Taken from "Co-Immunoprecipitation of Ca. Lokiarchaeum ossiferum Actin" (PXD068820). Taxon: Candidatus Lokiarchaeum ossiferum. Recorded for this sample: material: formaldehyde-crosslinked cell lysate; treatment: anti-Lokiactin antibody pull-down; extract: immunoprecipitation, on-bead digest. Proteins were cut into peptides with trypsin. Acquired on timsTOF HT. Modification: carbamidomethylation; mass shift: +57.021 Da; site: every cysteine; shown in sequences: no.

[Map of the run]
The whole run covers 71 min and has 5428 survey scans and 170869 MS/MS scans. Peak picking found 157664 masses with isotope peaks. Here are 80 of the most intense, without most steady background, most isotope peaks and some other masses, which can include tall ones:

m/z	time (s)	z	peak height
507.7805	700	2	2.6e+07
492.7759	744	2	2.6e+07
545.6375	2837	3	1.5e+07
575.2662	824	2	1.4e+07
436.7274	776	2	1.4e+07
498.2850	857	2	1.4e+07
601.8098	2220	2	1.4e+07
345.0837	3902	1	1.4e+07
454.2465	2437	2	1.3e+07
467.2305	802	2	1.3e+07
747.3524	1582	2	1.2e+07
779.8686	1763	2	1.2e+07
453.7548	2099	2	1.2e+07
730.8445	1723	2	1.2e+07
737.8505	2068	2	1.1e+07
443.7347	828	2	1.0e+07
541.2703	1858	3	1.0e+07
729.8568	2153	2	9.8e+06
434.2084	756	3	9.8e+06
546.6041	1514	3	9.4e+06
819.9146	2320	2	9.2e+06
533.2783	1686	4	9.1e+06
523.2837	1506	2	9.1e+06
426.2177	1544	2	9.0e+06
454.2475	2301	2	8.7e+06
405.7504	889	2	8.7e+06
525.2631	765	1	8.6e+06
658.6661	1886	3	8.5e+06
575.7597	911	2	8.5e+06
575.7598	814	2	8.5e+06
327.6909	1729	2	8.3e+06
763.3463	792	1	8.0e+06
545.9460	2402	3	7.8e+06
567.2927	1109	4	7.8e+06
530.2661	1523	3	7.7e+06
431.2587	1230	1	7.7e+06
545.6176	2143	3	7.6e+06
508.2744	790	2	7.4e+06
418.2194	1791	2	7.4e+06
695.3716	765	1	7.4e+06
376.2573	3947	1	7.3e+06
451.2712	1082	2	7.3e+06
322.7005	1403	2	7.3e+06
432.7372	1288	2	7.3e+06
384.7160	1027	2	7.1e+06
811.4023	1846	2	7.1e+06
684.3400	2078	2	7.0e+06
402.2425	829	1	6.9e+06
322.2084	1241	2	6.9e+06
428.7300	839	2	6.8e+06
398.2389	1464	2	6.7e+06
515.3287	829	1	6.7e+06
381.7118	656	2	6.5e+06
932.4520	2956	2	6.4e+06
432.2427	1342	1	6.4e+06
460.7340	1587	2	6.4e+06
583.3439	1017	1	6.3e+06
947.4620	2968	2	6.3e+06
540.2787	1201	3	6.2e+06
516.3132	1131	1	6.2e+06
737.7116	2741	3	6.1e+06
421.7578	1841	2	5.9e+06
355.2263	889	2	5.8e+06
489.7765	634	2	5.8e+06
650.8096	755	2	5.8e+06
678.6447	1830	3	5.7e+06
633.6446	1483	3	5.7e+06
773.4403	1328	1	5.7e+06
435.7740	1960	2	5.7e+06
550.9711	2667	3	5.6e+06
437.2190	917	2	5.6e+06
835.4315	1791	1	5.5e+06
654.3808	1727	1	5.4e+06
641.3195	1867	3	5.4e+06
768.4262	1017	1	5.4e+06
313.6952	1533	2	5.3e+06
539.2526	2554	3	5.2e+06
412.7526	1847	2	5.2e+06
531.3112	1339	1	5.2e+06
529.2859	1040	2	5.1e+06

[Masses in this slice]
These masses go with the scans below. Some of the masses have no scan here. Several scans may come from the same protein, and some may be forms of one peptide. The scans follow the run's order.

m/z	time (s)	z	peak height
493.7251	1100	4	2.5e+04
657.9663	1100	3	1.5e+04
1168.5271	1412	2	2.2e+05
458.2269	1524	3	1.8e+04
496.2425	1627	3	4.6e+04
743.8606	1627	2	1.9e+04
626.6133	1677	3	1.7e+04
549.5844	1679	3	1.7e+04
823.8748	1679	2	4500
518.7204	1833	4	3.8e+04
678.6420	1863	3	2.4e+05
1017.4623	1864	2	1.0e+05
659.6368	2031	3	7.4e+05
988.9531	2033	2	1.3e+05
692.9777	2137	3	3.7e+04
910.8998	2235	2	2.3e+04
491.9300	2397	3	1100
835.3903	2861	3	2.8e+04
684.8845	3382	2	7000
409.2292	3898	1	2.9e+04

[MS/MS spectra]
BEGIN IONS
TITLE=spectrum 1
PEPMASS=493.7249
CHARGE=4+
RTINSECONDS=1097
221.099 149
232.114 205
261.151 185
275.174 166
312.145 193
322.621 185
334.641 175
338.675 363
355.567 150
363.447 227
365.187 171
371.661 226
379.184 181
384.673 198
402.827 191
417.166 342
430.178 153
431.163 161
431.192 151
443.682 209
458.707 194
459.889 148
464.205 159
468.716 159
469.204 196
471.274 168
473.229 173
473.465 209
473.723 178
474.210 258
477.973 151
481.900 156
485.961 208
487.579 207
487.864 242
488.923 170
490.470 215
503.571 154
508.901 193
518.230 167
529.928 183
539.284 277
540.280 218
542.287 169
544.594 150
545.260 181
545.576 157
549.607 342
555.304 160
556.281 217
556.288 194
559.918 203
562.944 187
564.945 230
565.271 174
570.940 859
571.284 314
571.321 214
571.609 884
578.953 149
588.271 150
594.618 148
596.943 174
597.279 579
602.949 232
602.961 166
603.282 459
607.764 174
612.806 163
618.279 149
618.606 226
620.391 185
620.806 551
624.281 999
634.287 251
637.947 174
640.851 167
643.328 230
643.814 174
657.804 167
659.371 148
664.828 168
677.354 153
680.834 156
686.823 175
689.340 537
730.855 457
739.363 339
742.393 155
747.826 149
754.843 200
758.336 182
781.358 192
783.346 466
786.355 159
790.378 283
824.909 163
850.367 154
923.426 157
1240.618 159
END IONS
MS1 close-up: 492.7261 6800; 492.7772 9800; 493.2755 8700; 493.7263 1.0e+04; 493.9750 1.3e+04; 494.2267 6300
Labelled peaks: y2 (275.174) | y5^2+ (338.675) | b4-H2O (430.178) | b7^2+ (431.163) | y11^3+ (459.889) | y12^3+ (508.901) | y4 (539.284) | y9^2+ (556.288) | y14^3+ (570.940) | y10^2+ (620.806) | y15^3+ (624.281) | y11-NH3^2+ (680.834) | y11^2+ (689.340) | y6 (790.378) | y10 (1240.618)
Sequences that fit:
* TCSVM[Oxidation]HEALHNHYTQK - fairly high, 95%

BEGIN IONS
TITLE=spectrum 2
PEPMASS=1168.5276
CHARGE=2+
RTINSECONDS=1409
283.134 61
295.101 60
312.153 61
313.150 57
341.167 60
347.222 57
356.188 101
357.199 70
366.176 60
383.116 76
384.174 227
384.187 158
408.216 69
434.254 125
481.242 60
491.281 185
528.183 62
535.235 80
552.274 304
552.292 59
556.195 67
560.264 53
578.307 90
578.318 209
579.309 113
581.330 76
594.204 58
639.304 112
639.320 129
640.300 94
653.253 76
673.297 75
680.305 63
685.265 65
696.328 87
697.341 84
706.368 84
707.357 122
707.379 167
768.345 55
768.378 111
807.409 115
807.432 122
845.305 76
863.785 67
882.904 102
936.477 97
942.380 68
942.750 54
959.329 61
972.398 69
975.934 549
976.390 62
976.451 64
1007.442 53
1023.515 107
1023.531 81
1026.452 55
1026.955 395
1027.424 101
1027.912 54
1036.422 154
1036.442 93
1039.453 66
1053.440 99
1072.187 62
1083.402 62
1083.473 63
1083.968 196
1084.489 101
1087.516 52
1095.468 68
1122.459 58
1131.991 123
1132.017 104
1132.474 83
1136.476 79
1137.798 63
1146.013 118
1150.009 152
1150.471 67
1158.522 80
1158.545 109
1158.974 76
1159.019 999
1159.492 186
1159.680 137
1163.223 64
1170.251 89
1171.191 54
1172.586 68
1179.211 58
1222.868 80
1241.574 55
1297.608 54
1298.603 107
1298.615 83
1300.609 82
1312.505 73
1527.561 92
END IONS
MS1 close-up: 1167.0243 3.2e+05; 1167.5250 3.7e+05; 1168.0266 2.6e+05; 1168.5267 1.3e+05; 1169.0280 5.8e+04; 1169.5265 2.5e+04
Labelled peaks: b4-H2O (366.176) | b4 (384.187) | y4 (434.254) | b5 (481.242) | y5 (491.281) | b6 (552.274) | y6 (578.318) | b7 (639.304) | y13-H2O^2+ (640.300) | b8 (696.328) | y7 (706.368) | y8 (807.409) | b12 (1039.453) | y23^2+ (1084.489) | y13 (1297.608) | y13 isotope (1298.615)
Sequences that fit:
* APNTPASGGNGDGSMSQTQSGSTVK - medium, 75%

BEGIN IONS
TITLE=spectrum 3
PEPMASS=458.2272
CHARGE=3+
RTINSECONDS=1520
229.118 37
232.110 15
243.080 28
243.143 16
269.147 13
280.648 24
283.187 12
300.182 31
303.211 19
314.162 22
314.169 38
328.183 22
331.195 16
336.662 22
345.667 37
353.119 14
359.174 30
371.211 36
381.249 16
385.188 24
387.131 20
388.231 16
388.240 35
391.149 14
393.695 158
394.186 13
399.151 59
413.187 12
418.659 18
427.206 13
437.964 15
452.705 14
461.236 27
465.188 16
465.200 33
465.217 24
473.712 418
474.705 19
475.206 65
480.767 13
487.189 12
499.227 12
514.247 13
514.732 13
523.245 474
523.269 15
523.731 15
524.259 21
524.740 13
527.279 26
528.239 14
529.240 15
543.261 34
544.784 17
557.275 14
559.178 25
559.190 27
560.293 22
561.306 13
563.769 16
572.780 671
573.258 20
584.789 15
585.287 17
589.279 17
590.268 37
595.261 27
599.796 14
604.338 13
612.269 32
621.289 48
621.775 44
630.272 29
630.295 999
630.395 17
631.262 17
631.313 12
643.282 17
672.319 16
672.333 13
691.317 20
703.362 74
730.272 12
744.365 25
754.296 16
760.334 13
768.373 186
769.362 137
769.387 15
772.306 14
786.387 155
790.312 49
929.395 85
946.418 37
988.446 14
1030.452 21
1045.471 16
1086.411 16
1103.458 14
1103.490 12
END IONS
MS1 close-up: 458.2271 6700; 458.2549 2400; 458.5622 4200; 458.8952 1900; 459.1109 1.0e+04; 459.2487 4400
Labelled peaks: b2 (229.118) | y5^2+ (280.648) | DVV internal (314.169) | b3 (328.183) | y6-NH3^2+ (336.662) | VVC internal (359.174) | y3-NH3 (371.211) | y7-NH3^2+ (385.188) | CPE internal (387.131) | y3 (388.240) | y7^2+ (393.695) | PEGD internal (399.151) | y8-NH3^2+ (465.200) | y8^2+ (473.712) | y9-H2O^2+ (514.247) | y9-NH3^2+ (514.732) | y9^2+ (523.245) | y5-NH3 (543.261) | y5 (560.293) | y10-H2O^2+ (563.769) | y10^2+ (572.780) | PEGDGR internal (612.269) | y11-H2O^2+ (621.289) | y11-NH3^2+ (621.775) | y11^2+ (630.295) | y7-H2O (768.373) | y7-NH3 (769.362) | y7 (786.387) | y8-NH3 (929.395) | y8 (946.418) | y9 (1045.471)
Sequences that fit:
* IDVVCPEGDGRR - high, 99%
From: Protease 1 (P15636, Achromobacter lyticus), a common contaminant

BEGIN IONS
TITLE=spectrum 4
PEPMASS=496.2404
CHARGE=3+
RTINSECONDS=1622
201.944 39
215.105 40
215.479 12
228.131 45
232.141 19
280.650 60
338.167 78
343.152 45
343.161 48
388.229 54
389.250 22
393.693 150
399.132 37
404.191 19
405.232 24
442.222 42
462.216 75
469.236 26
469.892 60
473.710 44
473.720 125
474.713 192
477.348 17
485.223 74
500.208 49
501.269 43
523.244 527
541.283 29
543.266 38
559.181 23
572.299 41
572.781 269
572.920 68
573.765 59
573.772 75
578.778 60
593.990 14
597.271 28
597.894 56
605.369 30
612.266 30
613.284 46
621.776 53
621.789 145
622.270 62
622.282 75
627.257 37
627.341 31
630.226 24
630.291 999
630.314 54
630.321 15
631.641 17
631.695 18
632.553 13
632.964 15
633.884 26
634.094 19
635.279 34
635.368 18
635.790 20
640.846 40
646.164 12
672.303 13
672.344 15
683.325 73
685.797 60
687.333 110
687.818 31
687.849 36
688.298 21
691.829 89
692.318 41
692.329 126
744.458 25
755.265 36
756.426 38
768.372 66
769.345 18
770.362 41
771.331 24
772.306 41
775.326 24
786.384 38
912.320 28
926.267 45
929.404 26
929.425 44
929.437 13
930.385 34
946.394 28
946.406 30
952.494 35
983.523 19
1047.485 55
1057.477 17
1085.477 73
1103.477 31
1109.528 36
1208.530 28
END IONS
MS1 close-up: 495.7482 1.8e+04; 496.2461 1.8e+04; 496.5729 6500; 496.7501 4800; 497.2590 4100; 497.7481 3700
Relative to scan 3, the neutral mass is about 114.04 Da heavier. Recurring here: scan 3's y5^2+, y7, y7^2+, y8, y8^2+, y9^2+, y10^2+ and y11^2+. Moved by the same mass: that scan's b2 to 343.161 (b3 here), b3 to 442.222 (b4 here).
Labelled peaks: b2 (228.131) | y5^2+ (280.650) | b3 (343.161) | y7^2+ (393.693) | b4 (442.222) | y8^2+ (473.710) | y9^2+ (523.244) | y5-NH3 (543.266) | y10^2+ (572.781) | y11-NH3^2+ (621.776) | y11-NH3^2+ isotope (622.282) | y11^2+ (630.291) | y6-NH3 (672.303) | b6-H2O (683.325) | y7-H2O (768.372) | y7-NH3 (769.345) | y7 (786.384) | y8-NH3 (929.404) | y8 (946.406)
Sequences that fit:
* NIDVVCPEGDGRR - high, 99%
From: Protease 1 (P15636, Achromobacter lyticus), a common contaminant

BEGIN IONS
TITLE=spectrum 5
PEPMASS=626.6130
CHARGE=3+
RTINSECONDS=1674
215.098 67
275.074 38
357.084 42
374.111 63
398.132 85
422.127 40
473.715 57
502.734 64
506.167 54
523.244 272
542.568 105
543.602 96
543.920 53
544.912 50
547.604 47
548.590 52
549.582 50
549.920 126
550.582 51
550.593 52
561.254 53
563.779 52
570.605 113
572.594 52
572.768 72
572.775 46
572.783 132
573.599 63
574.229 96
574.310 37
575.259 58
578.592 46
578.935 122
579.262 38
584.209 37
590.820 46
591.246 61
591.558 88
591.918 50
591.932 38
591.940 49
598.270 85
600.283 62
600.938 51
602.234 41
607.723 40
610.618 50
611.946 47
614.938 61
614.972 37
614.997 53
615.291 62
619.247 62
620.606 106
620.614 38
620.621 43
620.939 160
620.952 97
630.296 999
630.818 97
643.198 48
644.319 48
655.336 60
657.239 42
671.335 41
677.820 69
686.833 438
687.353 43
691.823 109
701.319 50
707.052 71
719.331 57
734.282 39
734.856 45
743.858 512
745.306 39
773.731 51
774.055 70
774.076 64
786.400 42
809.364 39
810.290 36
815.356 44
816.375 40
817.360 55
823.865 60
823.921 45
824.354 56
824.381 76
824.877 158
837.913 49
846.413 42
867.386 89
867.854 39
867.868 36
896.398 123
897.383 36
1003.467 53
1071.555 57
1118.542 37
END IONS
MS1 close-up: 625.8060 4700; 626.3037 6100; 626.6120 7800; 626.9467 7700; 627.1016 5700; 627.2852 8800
Compared with scan 4, this peptide measures about 391.12 Da heavier. The peaks in common include scan 4's y7, y8^2+, y9^2+, y10^2+ and y11^2+. Shifted by that mass: scan 4's b2 to 619.247 (b6 here), b3 to 734.282 (b7 here).
Labelled peaks: b4-H2O (374.111) | y8^2+ (473.715) | b5 (506.167) | y9^2+ (523.244) | y14^3+ (549.582) | y10-H2O^2+ (563.779) | y10^2+ (572.783) | y15^3+ (578.592) | b6-NH3 (602.234) | b6 (619.247) | prec-H2O^3+ (620.606) | prec-NH3^3+ (620.939) | y11^2+ (630.296) | y6-H2O (671.335) | y12-H2O^2+ (677.820) | y12^2+ (686.833) | b7 (734.282) | y13-H2O^2+ (734.856) | y13^2+ (743.858) | y7 (786.400) | y14-NH3^2+ (815.356) | y14^2+ (823.865) | y15^2+ (867.386)
Sequences that fit:
* SGSCNIDVVCPEGDGRR - high, 99%
From: Protease 1 (P15636, Achromobacter lyticus), a common contaminant

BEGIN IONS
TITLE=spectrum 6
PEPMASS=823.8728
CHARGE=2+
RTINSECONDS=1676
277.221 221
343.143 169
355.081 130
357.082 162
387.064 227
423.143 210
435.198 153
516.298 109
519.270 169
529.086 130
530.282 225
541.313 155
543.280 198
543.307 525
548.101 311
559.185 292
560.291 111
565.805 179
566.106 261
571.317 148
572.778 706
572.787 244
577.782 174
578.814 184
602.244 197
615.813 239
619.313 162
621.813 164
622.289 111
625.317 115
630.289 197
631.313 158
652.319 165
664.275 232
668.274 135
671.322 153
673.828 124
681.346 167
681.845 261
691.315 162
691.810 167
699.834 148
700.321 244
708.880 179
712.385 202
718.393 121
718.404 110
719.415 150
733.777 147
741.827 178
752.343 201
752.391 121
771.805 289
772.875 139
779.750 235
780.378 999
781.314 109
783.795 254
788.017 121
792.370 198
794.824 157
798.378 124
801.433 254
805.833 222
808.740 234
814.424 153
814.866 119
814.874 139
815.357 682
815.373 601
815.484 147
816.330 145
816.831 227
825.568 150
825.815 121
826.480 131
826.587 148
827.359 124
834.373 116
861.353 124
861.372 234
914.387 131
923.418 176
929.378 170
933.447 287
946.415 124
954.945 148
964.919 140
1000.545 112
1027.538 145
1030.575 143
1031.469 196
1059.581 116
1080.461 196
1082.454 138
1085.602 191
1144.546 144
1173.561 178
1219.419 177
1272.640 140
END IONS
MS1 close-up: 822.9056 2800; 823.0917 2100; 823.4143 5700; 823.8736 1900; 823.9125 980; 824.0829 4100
Labelled peaks: y5 (560.291) | y10^2+ (572.778) | y11^2+ (630.289) | y6-H2O (671.322) | prec-H2O^2+ (814.866) | prec-NH3^2+ (815.357) | b7 (861.353) | y8-NH3 (929.378) | y8 (946.415) | y10 (1144.546)
Sequences that fit:
* CNIDVVCPEGDGRR - low, 45%
From: Protease 1 (P15636, Achromobacter lyticus), a common contaminant, if the peptide is right

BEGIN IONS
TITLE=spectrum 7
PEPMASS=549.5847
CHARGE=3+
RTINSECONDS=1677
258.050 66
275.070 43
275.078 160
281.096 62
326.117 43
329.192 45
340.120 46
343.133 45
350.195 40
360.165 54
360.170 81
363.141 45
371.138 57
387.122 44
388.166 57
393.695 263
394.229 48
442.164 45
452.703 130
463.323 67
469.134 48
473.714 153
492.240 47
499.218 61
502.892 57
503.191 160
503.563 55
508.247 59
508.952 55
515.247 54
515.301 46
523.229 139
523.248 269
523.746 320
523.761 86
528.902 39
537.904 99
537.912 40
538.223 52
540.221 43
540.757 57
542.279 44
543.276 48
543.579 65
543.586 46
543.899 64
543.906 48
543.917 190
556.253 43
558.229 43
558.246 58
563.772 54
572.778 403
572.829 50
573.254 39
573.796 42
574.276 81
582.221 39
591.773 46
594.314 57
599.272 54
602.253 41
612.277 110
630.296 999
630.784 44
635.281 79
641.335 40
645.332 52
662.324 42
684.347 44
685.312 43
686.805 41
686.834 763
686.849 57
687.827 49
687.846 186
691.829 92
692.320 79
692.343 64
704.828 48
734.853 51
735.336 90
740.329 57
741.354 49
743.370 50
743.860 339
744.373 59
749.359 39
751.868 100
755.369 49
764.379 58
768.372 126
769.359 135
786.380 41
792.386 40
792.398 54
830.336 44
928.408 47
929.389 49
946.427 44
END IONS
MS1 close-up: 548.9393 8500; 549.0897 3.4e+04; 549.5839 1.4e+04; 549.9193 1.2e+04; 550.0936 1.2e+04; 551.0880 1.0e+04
Against scan 4, the neutral mass is about 160.03 Da heavier. The peaks in common include scan 4's y7, y7^2+, y8, y8^2+, y9^2+, y10^2+ and y11^2+. Shifted by that mass: scan 4's b2 to 388.166 (b3 here), b3 to 503.191 (b4 here), b4 to 602.253 (b5 here).
Labelled peaks: b2-NH3 (258.050) | b2 (275.078) | a3 (360.170) | b3-NH3 (371.138) | b3 (388.166) | y7^2+ (393.695) | y8^2+ (473.714) | b4 (503.191) | y9^2+ (523.248) | y9^2+ isotope (523.746) | y5-H2O (542.279) | prec-H2O^3+ (543.579) | prec-NH3^3+ (543.906) | y10-H2O^2+ (563.772) | y10^2+ (572.778) | b5 (602.253) | PEGDGR internal (612.277) | y11^2+ (630.296) | y12^2+ (686.834) | y13-H2O^2+ (734.853) | y13-NH3^2+ (735.336) | y13^2+ (743.860) | y7-H2O (768.372) | y7-NH3 (769.359) | y7 (786.380) | y8-H2O (928.408) | y8-NH3 (929.389) | y8 (946.427)
Sequences that fit:
* CNIDVVCPEGDGRR - high, 99%
From: Protease 1 (P15636, Achromobacter lyticus), a common contaminant

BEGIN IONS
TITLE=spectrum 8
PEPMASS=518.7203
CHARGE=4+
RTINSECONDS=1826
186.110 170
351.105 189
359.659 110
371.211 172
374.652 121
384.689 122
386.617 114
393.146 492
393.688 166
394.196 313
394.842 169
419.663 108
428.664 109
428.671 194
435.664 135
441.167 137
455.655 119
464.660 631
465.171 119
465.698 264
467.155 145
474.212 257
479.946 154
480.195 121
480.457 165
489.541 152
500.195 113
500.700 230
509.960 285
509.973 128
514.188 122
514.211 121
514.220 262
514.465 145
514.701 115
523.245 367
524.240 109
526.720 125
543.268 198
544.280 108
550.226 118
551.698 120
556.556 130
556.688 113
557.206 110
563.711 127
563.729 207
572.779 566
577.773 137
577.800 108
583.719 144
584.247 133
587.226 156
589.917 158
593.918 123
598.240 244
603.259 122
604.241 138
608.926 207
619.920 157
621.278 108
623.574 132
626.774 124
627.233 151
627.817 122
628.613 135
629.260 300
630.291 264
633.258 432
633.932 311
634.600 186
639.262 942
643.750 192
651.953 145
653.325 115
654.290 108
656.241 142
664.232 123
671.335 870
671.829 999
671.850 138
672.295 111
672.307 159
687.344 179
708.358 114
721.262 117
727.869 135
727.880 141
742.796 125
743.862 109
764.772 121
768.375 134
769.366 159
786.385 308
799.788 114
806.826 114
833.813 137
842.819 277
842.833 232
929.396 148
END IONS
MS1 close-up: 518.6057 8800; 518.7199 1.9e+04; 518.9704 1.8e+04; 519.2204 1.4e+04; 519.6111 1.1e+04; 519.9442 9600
Labelled peaks: no assignments
Sequences that fit: unknown

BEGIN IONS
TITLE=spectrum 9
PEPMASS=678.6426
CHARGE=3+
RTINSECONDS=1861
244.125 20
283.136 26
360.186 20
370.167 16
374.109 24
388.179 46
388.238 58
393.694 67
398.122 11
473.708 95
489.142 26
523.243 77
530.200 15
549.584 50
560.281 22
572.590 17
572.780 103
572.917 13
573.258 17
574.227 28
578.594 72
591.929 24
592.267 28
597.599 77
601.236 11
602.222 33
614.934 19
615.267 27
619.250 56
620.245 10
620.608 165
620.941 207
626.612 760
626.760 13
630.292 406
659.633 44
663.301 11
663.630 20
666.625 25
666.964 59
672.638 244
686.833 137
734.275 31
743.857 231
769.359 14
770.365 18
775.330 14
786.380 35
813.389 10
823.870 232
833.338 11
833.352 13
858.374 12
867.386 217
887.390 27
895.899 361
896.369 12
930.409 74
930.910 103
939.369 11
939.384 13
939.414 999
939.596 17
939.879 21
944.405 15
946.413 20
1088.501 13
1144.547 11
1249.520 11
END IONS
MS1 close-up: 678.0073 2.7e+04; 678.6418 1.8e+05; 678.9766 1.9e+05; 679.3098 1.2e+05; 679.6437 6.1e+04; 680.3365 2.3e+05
Relative to scan 5, this peptide measures about 156.09 Da heavier. Shared peaks include scan 5's y8^2+, y9^2+, y10^2+, y11^2+, y12^2+, y13^2+, y14^2+ and y15^2+. Moved by the same mass: that scan's b6 to 775.330 (b8 here).
Labelled peaks: b3 (244.125) | b4-H2O (283.136) | a5 (360.186) | b5-H2O (370.167) | b5 (388.179) | y3 (388.238) | y7^2+ (393.694) | y8^2+ (473.708) | y9^2+ (523.243) | b6-H2O (530.200) | y5 (560.281) | y10^2+ (572.780) | y16^3+ (597.599) | y17^3+ (626.612) | y11^2+ (630.292) | y18^3+ (659.633) | prec-H2O^3+ (672.638) | y12^2+ (686.833) | y13^2+ (743.857) | y7-NH3 (769.359) | b8 (775.330) | y7 (786.380) | y14^2+ (823.870) | y15-H2O^2+ (858.374) | y15^2+ (867.386) | y16-NH3^2+ (887.390) | y16^2+ (895.899) | b18^2+ (930.409) | y17-NH3^2+ (930.910) | y17^2+ (939.414) | y8 (946.413) | b11 (1088.501) | y10 (1144.547)
Sequences that fit:
* GVSGSCNIDVVCPEGDGRR - high, 99%
From: Protease 1 (P15636, Achromobacter lyticus), a common contaminant

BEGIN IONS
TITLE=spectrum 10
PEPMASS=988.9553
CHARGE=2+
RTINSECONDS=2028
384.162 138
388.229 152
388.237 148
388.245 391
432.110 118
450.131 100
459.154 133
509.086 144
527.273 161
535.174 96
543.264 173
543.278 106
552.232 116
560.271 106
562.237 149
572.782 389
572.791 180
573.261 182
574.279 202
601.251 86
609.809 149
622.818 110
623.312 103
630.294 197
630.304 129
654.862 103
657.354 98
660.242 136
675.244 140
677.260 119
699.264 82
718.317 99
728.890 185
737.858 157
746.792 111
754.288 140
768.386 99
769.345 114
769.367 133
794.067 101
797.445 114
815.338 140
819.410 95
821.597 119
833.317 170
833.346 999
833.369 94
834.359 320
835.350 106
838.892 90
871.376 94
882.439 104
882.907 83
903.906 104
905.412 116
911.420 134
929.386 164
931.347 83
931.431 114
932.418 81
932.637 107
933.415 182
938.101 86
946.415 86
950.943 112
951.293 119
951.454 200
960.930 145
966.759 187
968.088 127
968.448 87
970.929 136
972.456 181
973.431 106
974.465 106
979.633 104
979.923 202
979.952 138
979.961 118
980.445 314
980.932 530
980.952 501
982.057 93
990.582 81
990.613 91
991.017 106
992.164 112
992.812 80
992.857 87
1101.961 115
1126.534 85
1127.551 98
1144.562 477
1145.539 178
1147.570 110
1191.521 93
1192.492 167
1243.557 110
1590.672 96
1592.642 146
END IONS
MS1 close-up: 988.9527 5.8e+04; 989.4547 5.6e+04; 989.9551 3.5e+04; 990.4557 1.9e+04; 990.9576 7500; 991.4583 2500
Compared with scan 9, this peptide measures about 57.01 Da lighter. Shared peaks include scan 9's y3, y8, y10, y10^2+ and y11^2+. Shifted by that mass: scan 9's b8 to 718.317 (b7 here).
Labelled peaks: y3 (388.245) | y5-NH3 (543.264) | y10^2+ (572.782) | y11^2+ (630.294) | b7 (718.317) | y7-H2O (768.386) | y7-NH3 (769.367) | b8-H2O (815.338) | b8 (833.346) | y8-NH3 (929.386) | b9 (932.418) | y8 (946.415) | prec-H2O^2+ (979.952) | prec-NH3^2+ (980.445) | prec-NH3^2+ isotope (980.952) | y10-H2O (1126.534) | y10 (1144.562) | b11 (1191.521)
Sequences that fit:
* VSGSCNIDVVCPEGDGRR - fairly high, 90%
From: Protease 1 (P15636, Achromobacter lyticus), a common contaminant

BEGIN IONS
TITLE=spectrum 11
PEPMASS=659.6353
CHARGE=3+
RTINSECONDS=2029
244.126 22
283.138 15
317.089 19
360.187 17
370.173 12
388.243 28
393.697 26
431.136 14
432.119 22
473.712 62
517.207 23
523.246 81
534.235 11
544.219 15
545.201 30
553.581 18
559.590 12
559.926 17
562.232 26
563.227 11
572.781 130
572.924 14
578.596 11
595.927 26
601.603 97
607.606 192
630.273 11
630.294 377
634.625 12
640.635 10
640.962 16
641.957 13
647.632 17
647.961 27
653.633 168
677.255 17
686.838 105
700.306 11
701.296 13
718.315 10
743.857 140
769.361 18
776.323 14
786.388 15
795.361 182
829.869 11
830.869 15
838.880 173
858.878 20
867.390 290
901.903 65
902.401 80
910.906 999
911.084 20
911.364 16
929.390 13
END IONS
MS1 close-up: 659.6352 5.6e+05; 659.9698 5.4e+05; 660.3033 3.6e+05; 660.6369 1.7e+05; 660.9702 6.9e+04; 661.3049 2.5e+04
Same neutral mass as scan 10, at another charge and at about the same time. Shared peaks include that scan's b7, y3, y10^2+ and y11^2+.
Labelled peaks: y3 (388.243) | y7^2+ (393.697) | y8^2+ (473.712) | y9^2+ (523.246) | y10^2+ (572.781) | y15^3+ (578.596) | y11^2+ (630.294) | prec-H2O^3+ (653.633) | y12^2+ (686.838) | b7-H2O (700.306) | b7-NH3 (701.296) | b7 (718.315) | y13^2+ (743.857) | y7-NH3 (769.361) | y7 (786.388) | y15-NH3^2+ (858.878) | y15^2+ (867.390) | b17^2+ (901.903) | b17^2+ isotope (902.401) | y8-NH3 (929.390)
Sequences that fit:
* VSGSCNIDVVCPEGDGRR - high, 98%
From: Protease 1 (P15636, Achromobacter lyticus), a common contaminant

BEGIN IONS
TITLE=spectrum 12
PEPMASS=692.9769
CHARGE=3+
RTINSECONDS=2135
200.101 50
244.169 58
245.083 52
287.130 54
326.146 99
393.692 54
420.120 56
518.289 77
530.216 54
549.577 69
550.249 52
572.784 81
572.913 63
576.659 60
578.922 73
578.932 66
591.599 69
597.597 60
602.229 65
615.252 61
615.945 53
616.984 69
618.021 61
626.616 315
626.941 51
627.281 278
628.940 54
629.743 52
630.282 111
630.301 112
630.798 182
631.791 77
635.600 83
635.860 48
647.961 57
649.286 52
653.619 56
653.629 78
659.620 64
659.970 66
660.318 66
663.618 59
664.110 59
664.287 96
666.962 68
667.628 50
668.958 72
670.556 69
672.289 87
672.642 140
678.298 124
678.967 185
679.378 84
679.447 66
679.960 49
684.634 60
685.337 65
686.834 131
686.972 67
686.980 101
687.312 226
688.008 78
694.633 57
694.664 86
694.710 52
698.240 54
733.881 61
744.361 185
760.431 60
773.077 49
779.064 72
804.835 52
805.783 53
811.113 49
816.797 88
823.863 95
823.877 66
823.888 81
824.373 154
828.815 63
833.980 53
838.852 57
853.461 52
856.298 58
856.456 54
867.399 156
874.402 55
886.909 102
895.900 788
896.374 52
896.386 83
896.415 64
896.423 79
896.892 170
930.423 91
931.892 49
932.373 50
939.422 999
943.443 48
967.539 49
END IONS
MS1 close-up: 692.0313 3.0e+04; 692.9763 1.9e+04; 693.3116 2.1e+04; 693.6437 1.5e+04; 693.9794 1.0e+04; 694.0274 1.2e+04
Labelled peaks: b2 (200.101) | b3 (287.130) | b4-H2O (326.146) | y7^2+ (393.692) | y10^2+ (572.784) | y17^3+ (626.616) | y11^2+ (630.301) | y12^2+ (686.834) | prec-H2O^3+ (686.972) | prec-NH3^3+ (687.312) | y14^2+ (823.877) | y15^2+ (867.399) | y16-H2O^2+ (886.909) | y16^2+ (895.900) | y17-H2O^2+ (930.423) | y17^2+ (939.422)
Sequences that fit:
* [Carbamyl]-GVSGSCNIDVVCPEGDGRR - very low, 35%
From: Protease 1 (P15636, Achromobacter lyticus), a common contaminant, if the peptide is right

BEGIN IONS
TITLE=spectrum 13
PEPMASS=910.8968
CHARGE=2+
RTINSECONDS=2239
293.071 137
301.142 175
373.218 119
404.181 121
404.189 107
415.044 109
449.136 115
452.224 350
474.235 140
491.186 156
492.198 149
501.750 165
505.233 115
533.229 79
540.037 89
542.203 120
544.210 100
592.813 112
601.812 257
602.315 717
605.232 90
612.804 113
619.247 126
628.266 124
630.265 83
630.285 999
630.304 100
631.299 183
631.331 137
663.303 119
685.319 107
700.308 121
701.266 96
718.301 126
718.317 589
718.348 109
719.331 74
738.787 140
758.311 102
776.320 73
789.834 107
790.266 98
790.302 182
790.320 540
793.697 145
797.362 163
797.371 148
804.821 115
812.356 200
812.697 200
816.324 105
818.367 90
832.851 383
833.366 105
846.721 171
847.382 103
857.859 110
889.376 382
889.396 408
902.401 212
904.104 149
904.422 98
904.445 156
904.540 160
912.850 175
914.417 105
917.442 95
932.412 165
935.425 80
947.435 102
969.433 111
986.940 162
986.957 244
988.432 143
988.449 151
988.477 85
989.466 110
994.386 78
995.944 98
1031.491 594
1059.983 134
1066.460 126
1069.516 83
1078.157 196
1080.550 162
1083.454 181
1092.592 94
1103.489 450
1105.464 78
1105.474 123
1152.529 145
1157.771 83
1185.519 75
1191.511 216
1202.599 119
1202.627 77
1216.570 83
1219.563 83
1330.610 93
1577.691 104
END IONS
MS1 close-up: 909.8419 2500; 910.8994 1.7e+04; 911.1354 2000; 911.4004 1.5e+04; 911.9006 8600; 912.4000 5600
Compared with scan 10, the neutral mass is about 156.12 Da lighter. Shared peaks include scan 10's b7, b9 and b11. Shifted by that mass: that scan's y10 to 988.449 (y9 here).
Labelled peaks: y4 (404.189) | b5 (491.186) | y5 (533.229) | b6 (605.232) | y6 (630.285) | b7-H2O (700.308) | b7 (718.317) | y7 (790.320) | b8-NH3 (816.324) | y8 (889.376) | prec-NH3^2+ (902.401) | a9 (904.422) | b9-H2O (914.417) | b9 (932.412) | y9 (988.449) | b10 (1031.491) | y10 (1103.489) | b11 (1191.511) | y11 (1216.570) | y12 (1330.610) | y14 (1577.691)
Sequences that fit:
* VSGSCNIDVVCPEGDGR - high, 99%
From: Protease 1 (P15636, Achromobacter lyticus), a common contaminant

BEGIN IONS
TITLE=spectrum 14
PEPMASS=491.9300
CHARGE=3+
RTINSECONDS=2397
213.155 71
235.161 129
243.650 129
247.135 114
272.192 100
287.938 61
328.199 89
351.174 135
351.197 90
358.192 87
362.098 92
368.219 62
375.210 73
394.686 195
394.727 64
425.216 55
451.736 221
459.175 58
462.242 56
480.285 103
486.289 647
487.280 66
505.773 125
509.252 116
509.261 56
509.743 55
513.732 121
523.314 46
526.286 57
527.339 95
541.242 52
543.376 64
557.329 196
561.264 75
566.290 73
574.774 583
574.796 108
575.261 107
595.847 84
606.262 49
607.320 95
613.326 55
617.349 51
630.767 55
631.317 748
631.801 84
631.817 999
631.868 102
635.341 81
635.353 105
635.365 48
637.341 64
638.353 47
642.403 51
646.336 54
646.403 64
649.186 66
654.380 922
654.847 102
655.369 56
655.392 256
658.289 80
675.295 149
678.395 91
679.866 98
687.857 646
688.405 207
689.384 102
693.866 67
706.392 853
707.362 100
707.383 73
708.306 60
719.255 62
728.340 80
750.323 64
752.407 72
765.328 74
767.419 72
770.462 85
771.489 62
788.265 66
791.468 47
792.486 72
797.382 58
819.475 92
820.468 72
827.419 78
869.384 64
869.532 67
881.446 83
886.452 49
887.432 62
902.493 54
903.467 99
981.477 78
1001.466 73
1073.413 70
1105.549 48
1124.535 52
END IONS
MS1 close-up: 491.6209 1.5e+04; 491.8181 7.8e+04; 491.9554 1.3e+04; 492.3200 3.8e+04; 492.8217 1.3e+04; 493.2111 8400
Labelled peaks: y4^2+ (272.192) | y7^2+ (451.736) | y8^2+ (509.252) | y4 (543.376) | y9^2+ (574.774) | y10^2+ (631.317) | y10^2+ isotope (631.817) | y11^2+ (687.857)
Sequences that fit:
* VLIMDDEDVIRR - fairly high, 95%
From: Sensor histidine kinase RcsC (NEF87_004380, A0ABY6HXF2)

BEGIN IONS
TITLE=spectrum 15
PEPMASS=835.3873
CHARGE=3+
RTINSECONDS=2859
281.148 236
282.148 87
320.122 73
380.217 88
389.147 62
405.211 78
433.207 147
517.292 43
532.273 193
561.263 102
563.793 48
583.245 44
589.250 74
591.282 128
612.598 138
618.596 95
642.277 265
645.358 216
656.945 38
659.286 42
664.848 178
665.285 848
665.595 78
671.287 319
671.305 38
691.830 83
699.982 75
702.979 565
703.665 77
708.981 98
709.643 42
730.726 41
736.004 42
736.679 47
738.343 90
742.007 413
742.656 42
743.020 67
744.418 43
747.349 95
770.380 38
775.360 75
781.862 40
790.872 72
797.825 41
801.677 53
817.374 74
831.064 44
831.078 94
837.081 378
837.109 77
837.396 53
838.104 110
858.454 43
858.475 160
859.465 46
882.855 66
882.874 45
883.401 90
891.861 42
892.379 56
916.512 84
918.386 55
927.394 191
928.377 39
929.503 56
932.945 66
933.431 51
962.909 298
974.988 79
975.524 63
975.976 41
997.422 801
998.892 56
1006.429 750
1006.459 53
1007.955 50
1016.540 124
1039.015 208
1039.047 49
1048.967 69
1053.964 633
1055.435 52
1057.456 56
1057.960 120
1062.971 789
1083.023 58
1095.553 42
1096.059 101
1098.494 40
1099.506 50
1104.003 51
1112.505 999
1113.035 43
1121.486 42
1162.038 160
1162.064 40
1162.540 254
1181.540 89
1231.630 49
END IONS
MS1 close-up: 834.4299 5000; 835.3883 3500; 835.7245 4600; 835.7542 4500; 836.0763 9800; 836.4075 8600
Labelled peaks: y2 (281.148) | y3 (380.217) | b9^2+ (589.250) | b14^2+ (797.825) | b16-H2O^2+ (882.874) | b16^2+ (891.861) | b17-H2O^2+ (918.386) | b17^2+ (927.394) | b18^2+ (962.909) | b19-H2O^2+ (997.422) | b19^2+ (1006.429) | b20-H2O^2+ (1053.964) | b20^2+ (1062.971) | b21^2+ (1112.505) | b22^2+ (1162.038) | b22^2+ isotope (1162.540)
Sequences that fit:
* M[Oxidation]YFLTAHHCGMGTASTAASIVVY - very low, 30%
* MYFLTAHHCGM[Oxidation]GTASTAASIVVY - very low, 20%
* MYFLTAH[Oxidation]HCGMGTASTAASIVVY - very low, 15%
* MYFLTAHH[Oxidation]CGMGTASTAASIVVY - very low, 15%
From: Protease 1 (P15636, Achromobacter lyticus), a common contaminant

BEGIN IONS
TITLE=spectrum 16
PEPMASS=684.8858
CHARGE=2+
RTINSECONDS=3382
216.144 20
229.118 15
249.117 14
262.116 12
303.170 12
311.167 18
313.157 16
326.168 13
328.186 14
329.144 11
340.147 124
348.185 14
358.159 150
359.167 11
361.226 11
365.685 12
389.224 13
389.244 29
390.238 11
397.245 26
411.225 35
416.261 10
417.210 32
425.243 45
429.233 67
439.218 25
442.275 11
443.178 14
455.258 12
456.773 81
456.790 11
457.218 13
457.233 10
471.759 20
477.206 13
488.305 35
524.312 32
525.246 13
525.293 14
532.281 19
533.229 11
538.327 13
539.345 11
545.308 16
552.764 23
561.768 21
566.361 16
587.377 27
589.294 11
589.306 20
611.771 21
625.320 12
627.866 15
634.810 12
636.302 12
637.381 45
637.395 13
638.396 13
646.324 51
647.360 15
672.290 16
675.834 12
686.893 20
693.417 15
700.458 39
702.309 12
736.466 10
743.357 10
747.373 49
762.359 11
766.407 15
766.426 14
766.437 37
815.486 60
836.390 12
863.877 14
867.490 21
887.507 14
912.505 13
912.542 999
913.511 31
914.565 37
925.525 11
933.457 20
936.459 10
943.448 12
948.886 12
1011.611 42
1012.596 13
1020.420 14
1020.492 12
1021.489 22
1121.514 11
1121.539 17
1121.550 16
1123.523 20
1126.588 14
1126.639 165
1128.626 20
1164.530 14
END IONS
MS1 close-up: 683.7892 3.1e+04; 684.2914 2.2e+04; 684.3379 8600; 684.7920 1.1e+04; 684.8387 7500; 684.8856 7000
Labelled peaks: LD internal (229.118) | LDV internal (328.186) | b3-H2O (340.147) | b3 (358.159) | y3 (389.244) | LDVP internal (425.243) | a4 (429.233) | b4-H2O (439.218) | y8^2+ (456.773) | b4 (457.233) | y4 (488.305) | PDLVV internal (524.312) | y5 (587.377) | PDLVVL internal (637.395) | y6 (700.458) | y7 (815.486) | y8 (912.542) | y9 (1011.611) | y10 (1126.639)
Sequences that fit:
* ELDVPDLVVLEK - high, 99%
From: CBS domain-containing protein (NEF87_001692, A0ABY6HPI2)
Likely co-fragmented peptide: VFTSWTGGGAAASR (2+), giving y6 (532.281) | y7 (589.306) | y8 (646.324) | y9 (747.373) | b8 (836.390) | y10 (933.457) | y11 (1020.492) | y12 (1121.539)

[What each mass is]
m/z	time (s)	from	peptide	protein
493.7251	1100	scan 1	TCSVM[Oxidation]HEALHNHYTQK	-
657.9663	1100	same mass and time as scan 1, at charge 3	TCSVM[Oxidation]HEALHNHYTQK	-
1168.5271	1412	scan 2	APNTPASGGNGDGSMSQTQSGSTVK (uncertain)	-
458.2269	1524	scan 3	IDVVCPEGDGRR	Protease 1 (P15636) of Achromobacter lyticus, a contaminant
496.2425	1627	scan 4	NIDVVCPEGDGRR	Protease 1 (P15636) of Achromobacter lyticus, a contaminant
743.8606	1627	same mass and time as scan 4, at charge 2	NIDVVCPEGDGRR	Protease 1 (P15636) of Achromobacter lyticus, a contaminant
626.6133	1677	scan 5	SGSCNIDVVCPEGDGRR	Protease 1 (P15636) of Achromobacter lyticus, a contaminant
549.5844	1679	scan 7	CNIDVVCPEGDGRR	Protease 1 (P15636) of Achromobacter lyticus, a contaminant
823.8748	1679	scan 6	CNIDVVCPEGDGRR (only a guess)	Protease 1 (P15636) of Achromobacter lyticus, a contaminant, if the peptide is right
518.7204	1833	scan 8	unlabelled	-
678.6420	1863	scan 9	GVSGSCNIDVVCPEGDGRR	Protease 1 (P15636) of Achromobacter lyticus, a contaminant
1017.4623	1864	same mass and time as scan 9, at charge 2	GVSGSCNIDVVCPEGDGRR	Protease 1 (P15636) of Achromobacter lyticus, a contaminant
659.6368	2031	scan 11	VSGSCNIDVVCPEGDGRR	Protease 1 (P15636) of Achromobacter lyticus, a contaminant
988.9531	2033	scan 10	VSGSCNIDVVCPEGDGRR	Protease 1 (P15636) of Achromobacter lyticus, a contaminant
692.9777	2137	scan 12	[Carbamyl]-GVSGSCNIDVVCPEGDGRR (only a guess)	Protease 1 (P15636) of Achromobacter lyticus, a contaminant, if the peptide is right
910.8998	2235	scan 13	VSGSCNIDVVCPEGDGR	Protease 1 (P15636) of Achromobacter lyticus, a contaminant
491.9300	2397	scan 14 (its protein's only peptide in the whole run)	VLIMDDEDVIRR	Sensor histidine kinase RcsC (A0ABY6HXF2) (rests on one peptide)
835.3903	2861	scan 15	M[Oxidation]YFLTAHHCGMGTASTAASIVVY (site uncertain)	Protease 1 (P15636) of Achromobacter lyticus, a contaminant
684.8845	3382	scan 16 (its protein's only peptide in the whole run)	ELDVPDLVVLEK	CBS domain-containing protein (A0ABY6HPI2) (rests on one peptide)
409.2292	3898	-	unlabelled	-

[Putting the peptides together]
- Scans 3, 4, 5, 7, 9, 10, 11, 13 and 15: 8 peptides of Protease 1 (P15636, Achromobacter lyticus), a common contaminant. These scans cover residues 206-224 and 255-277 of its 653 residues. Scans 6 and 12 may belong here too.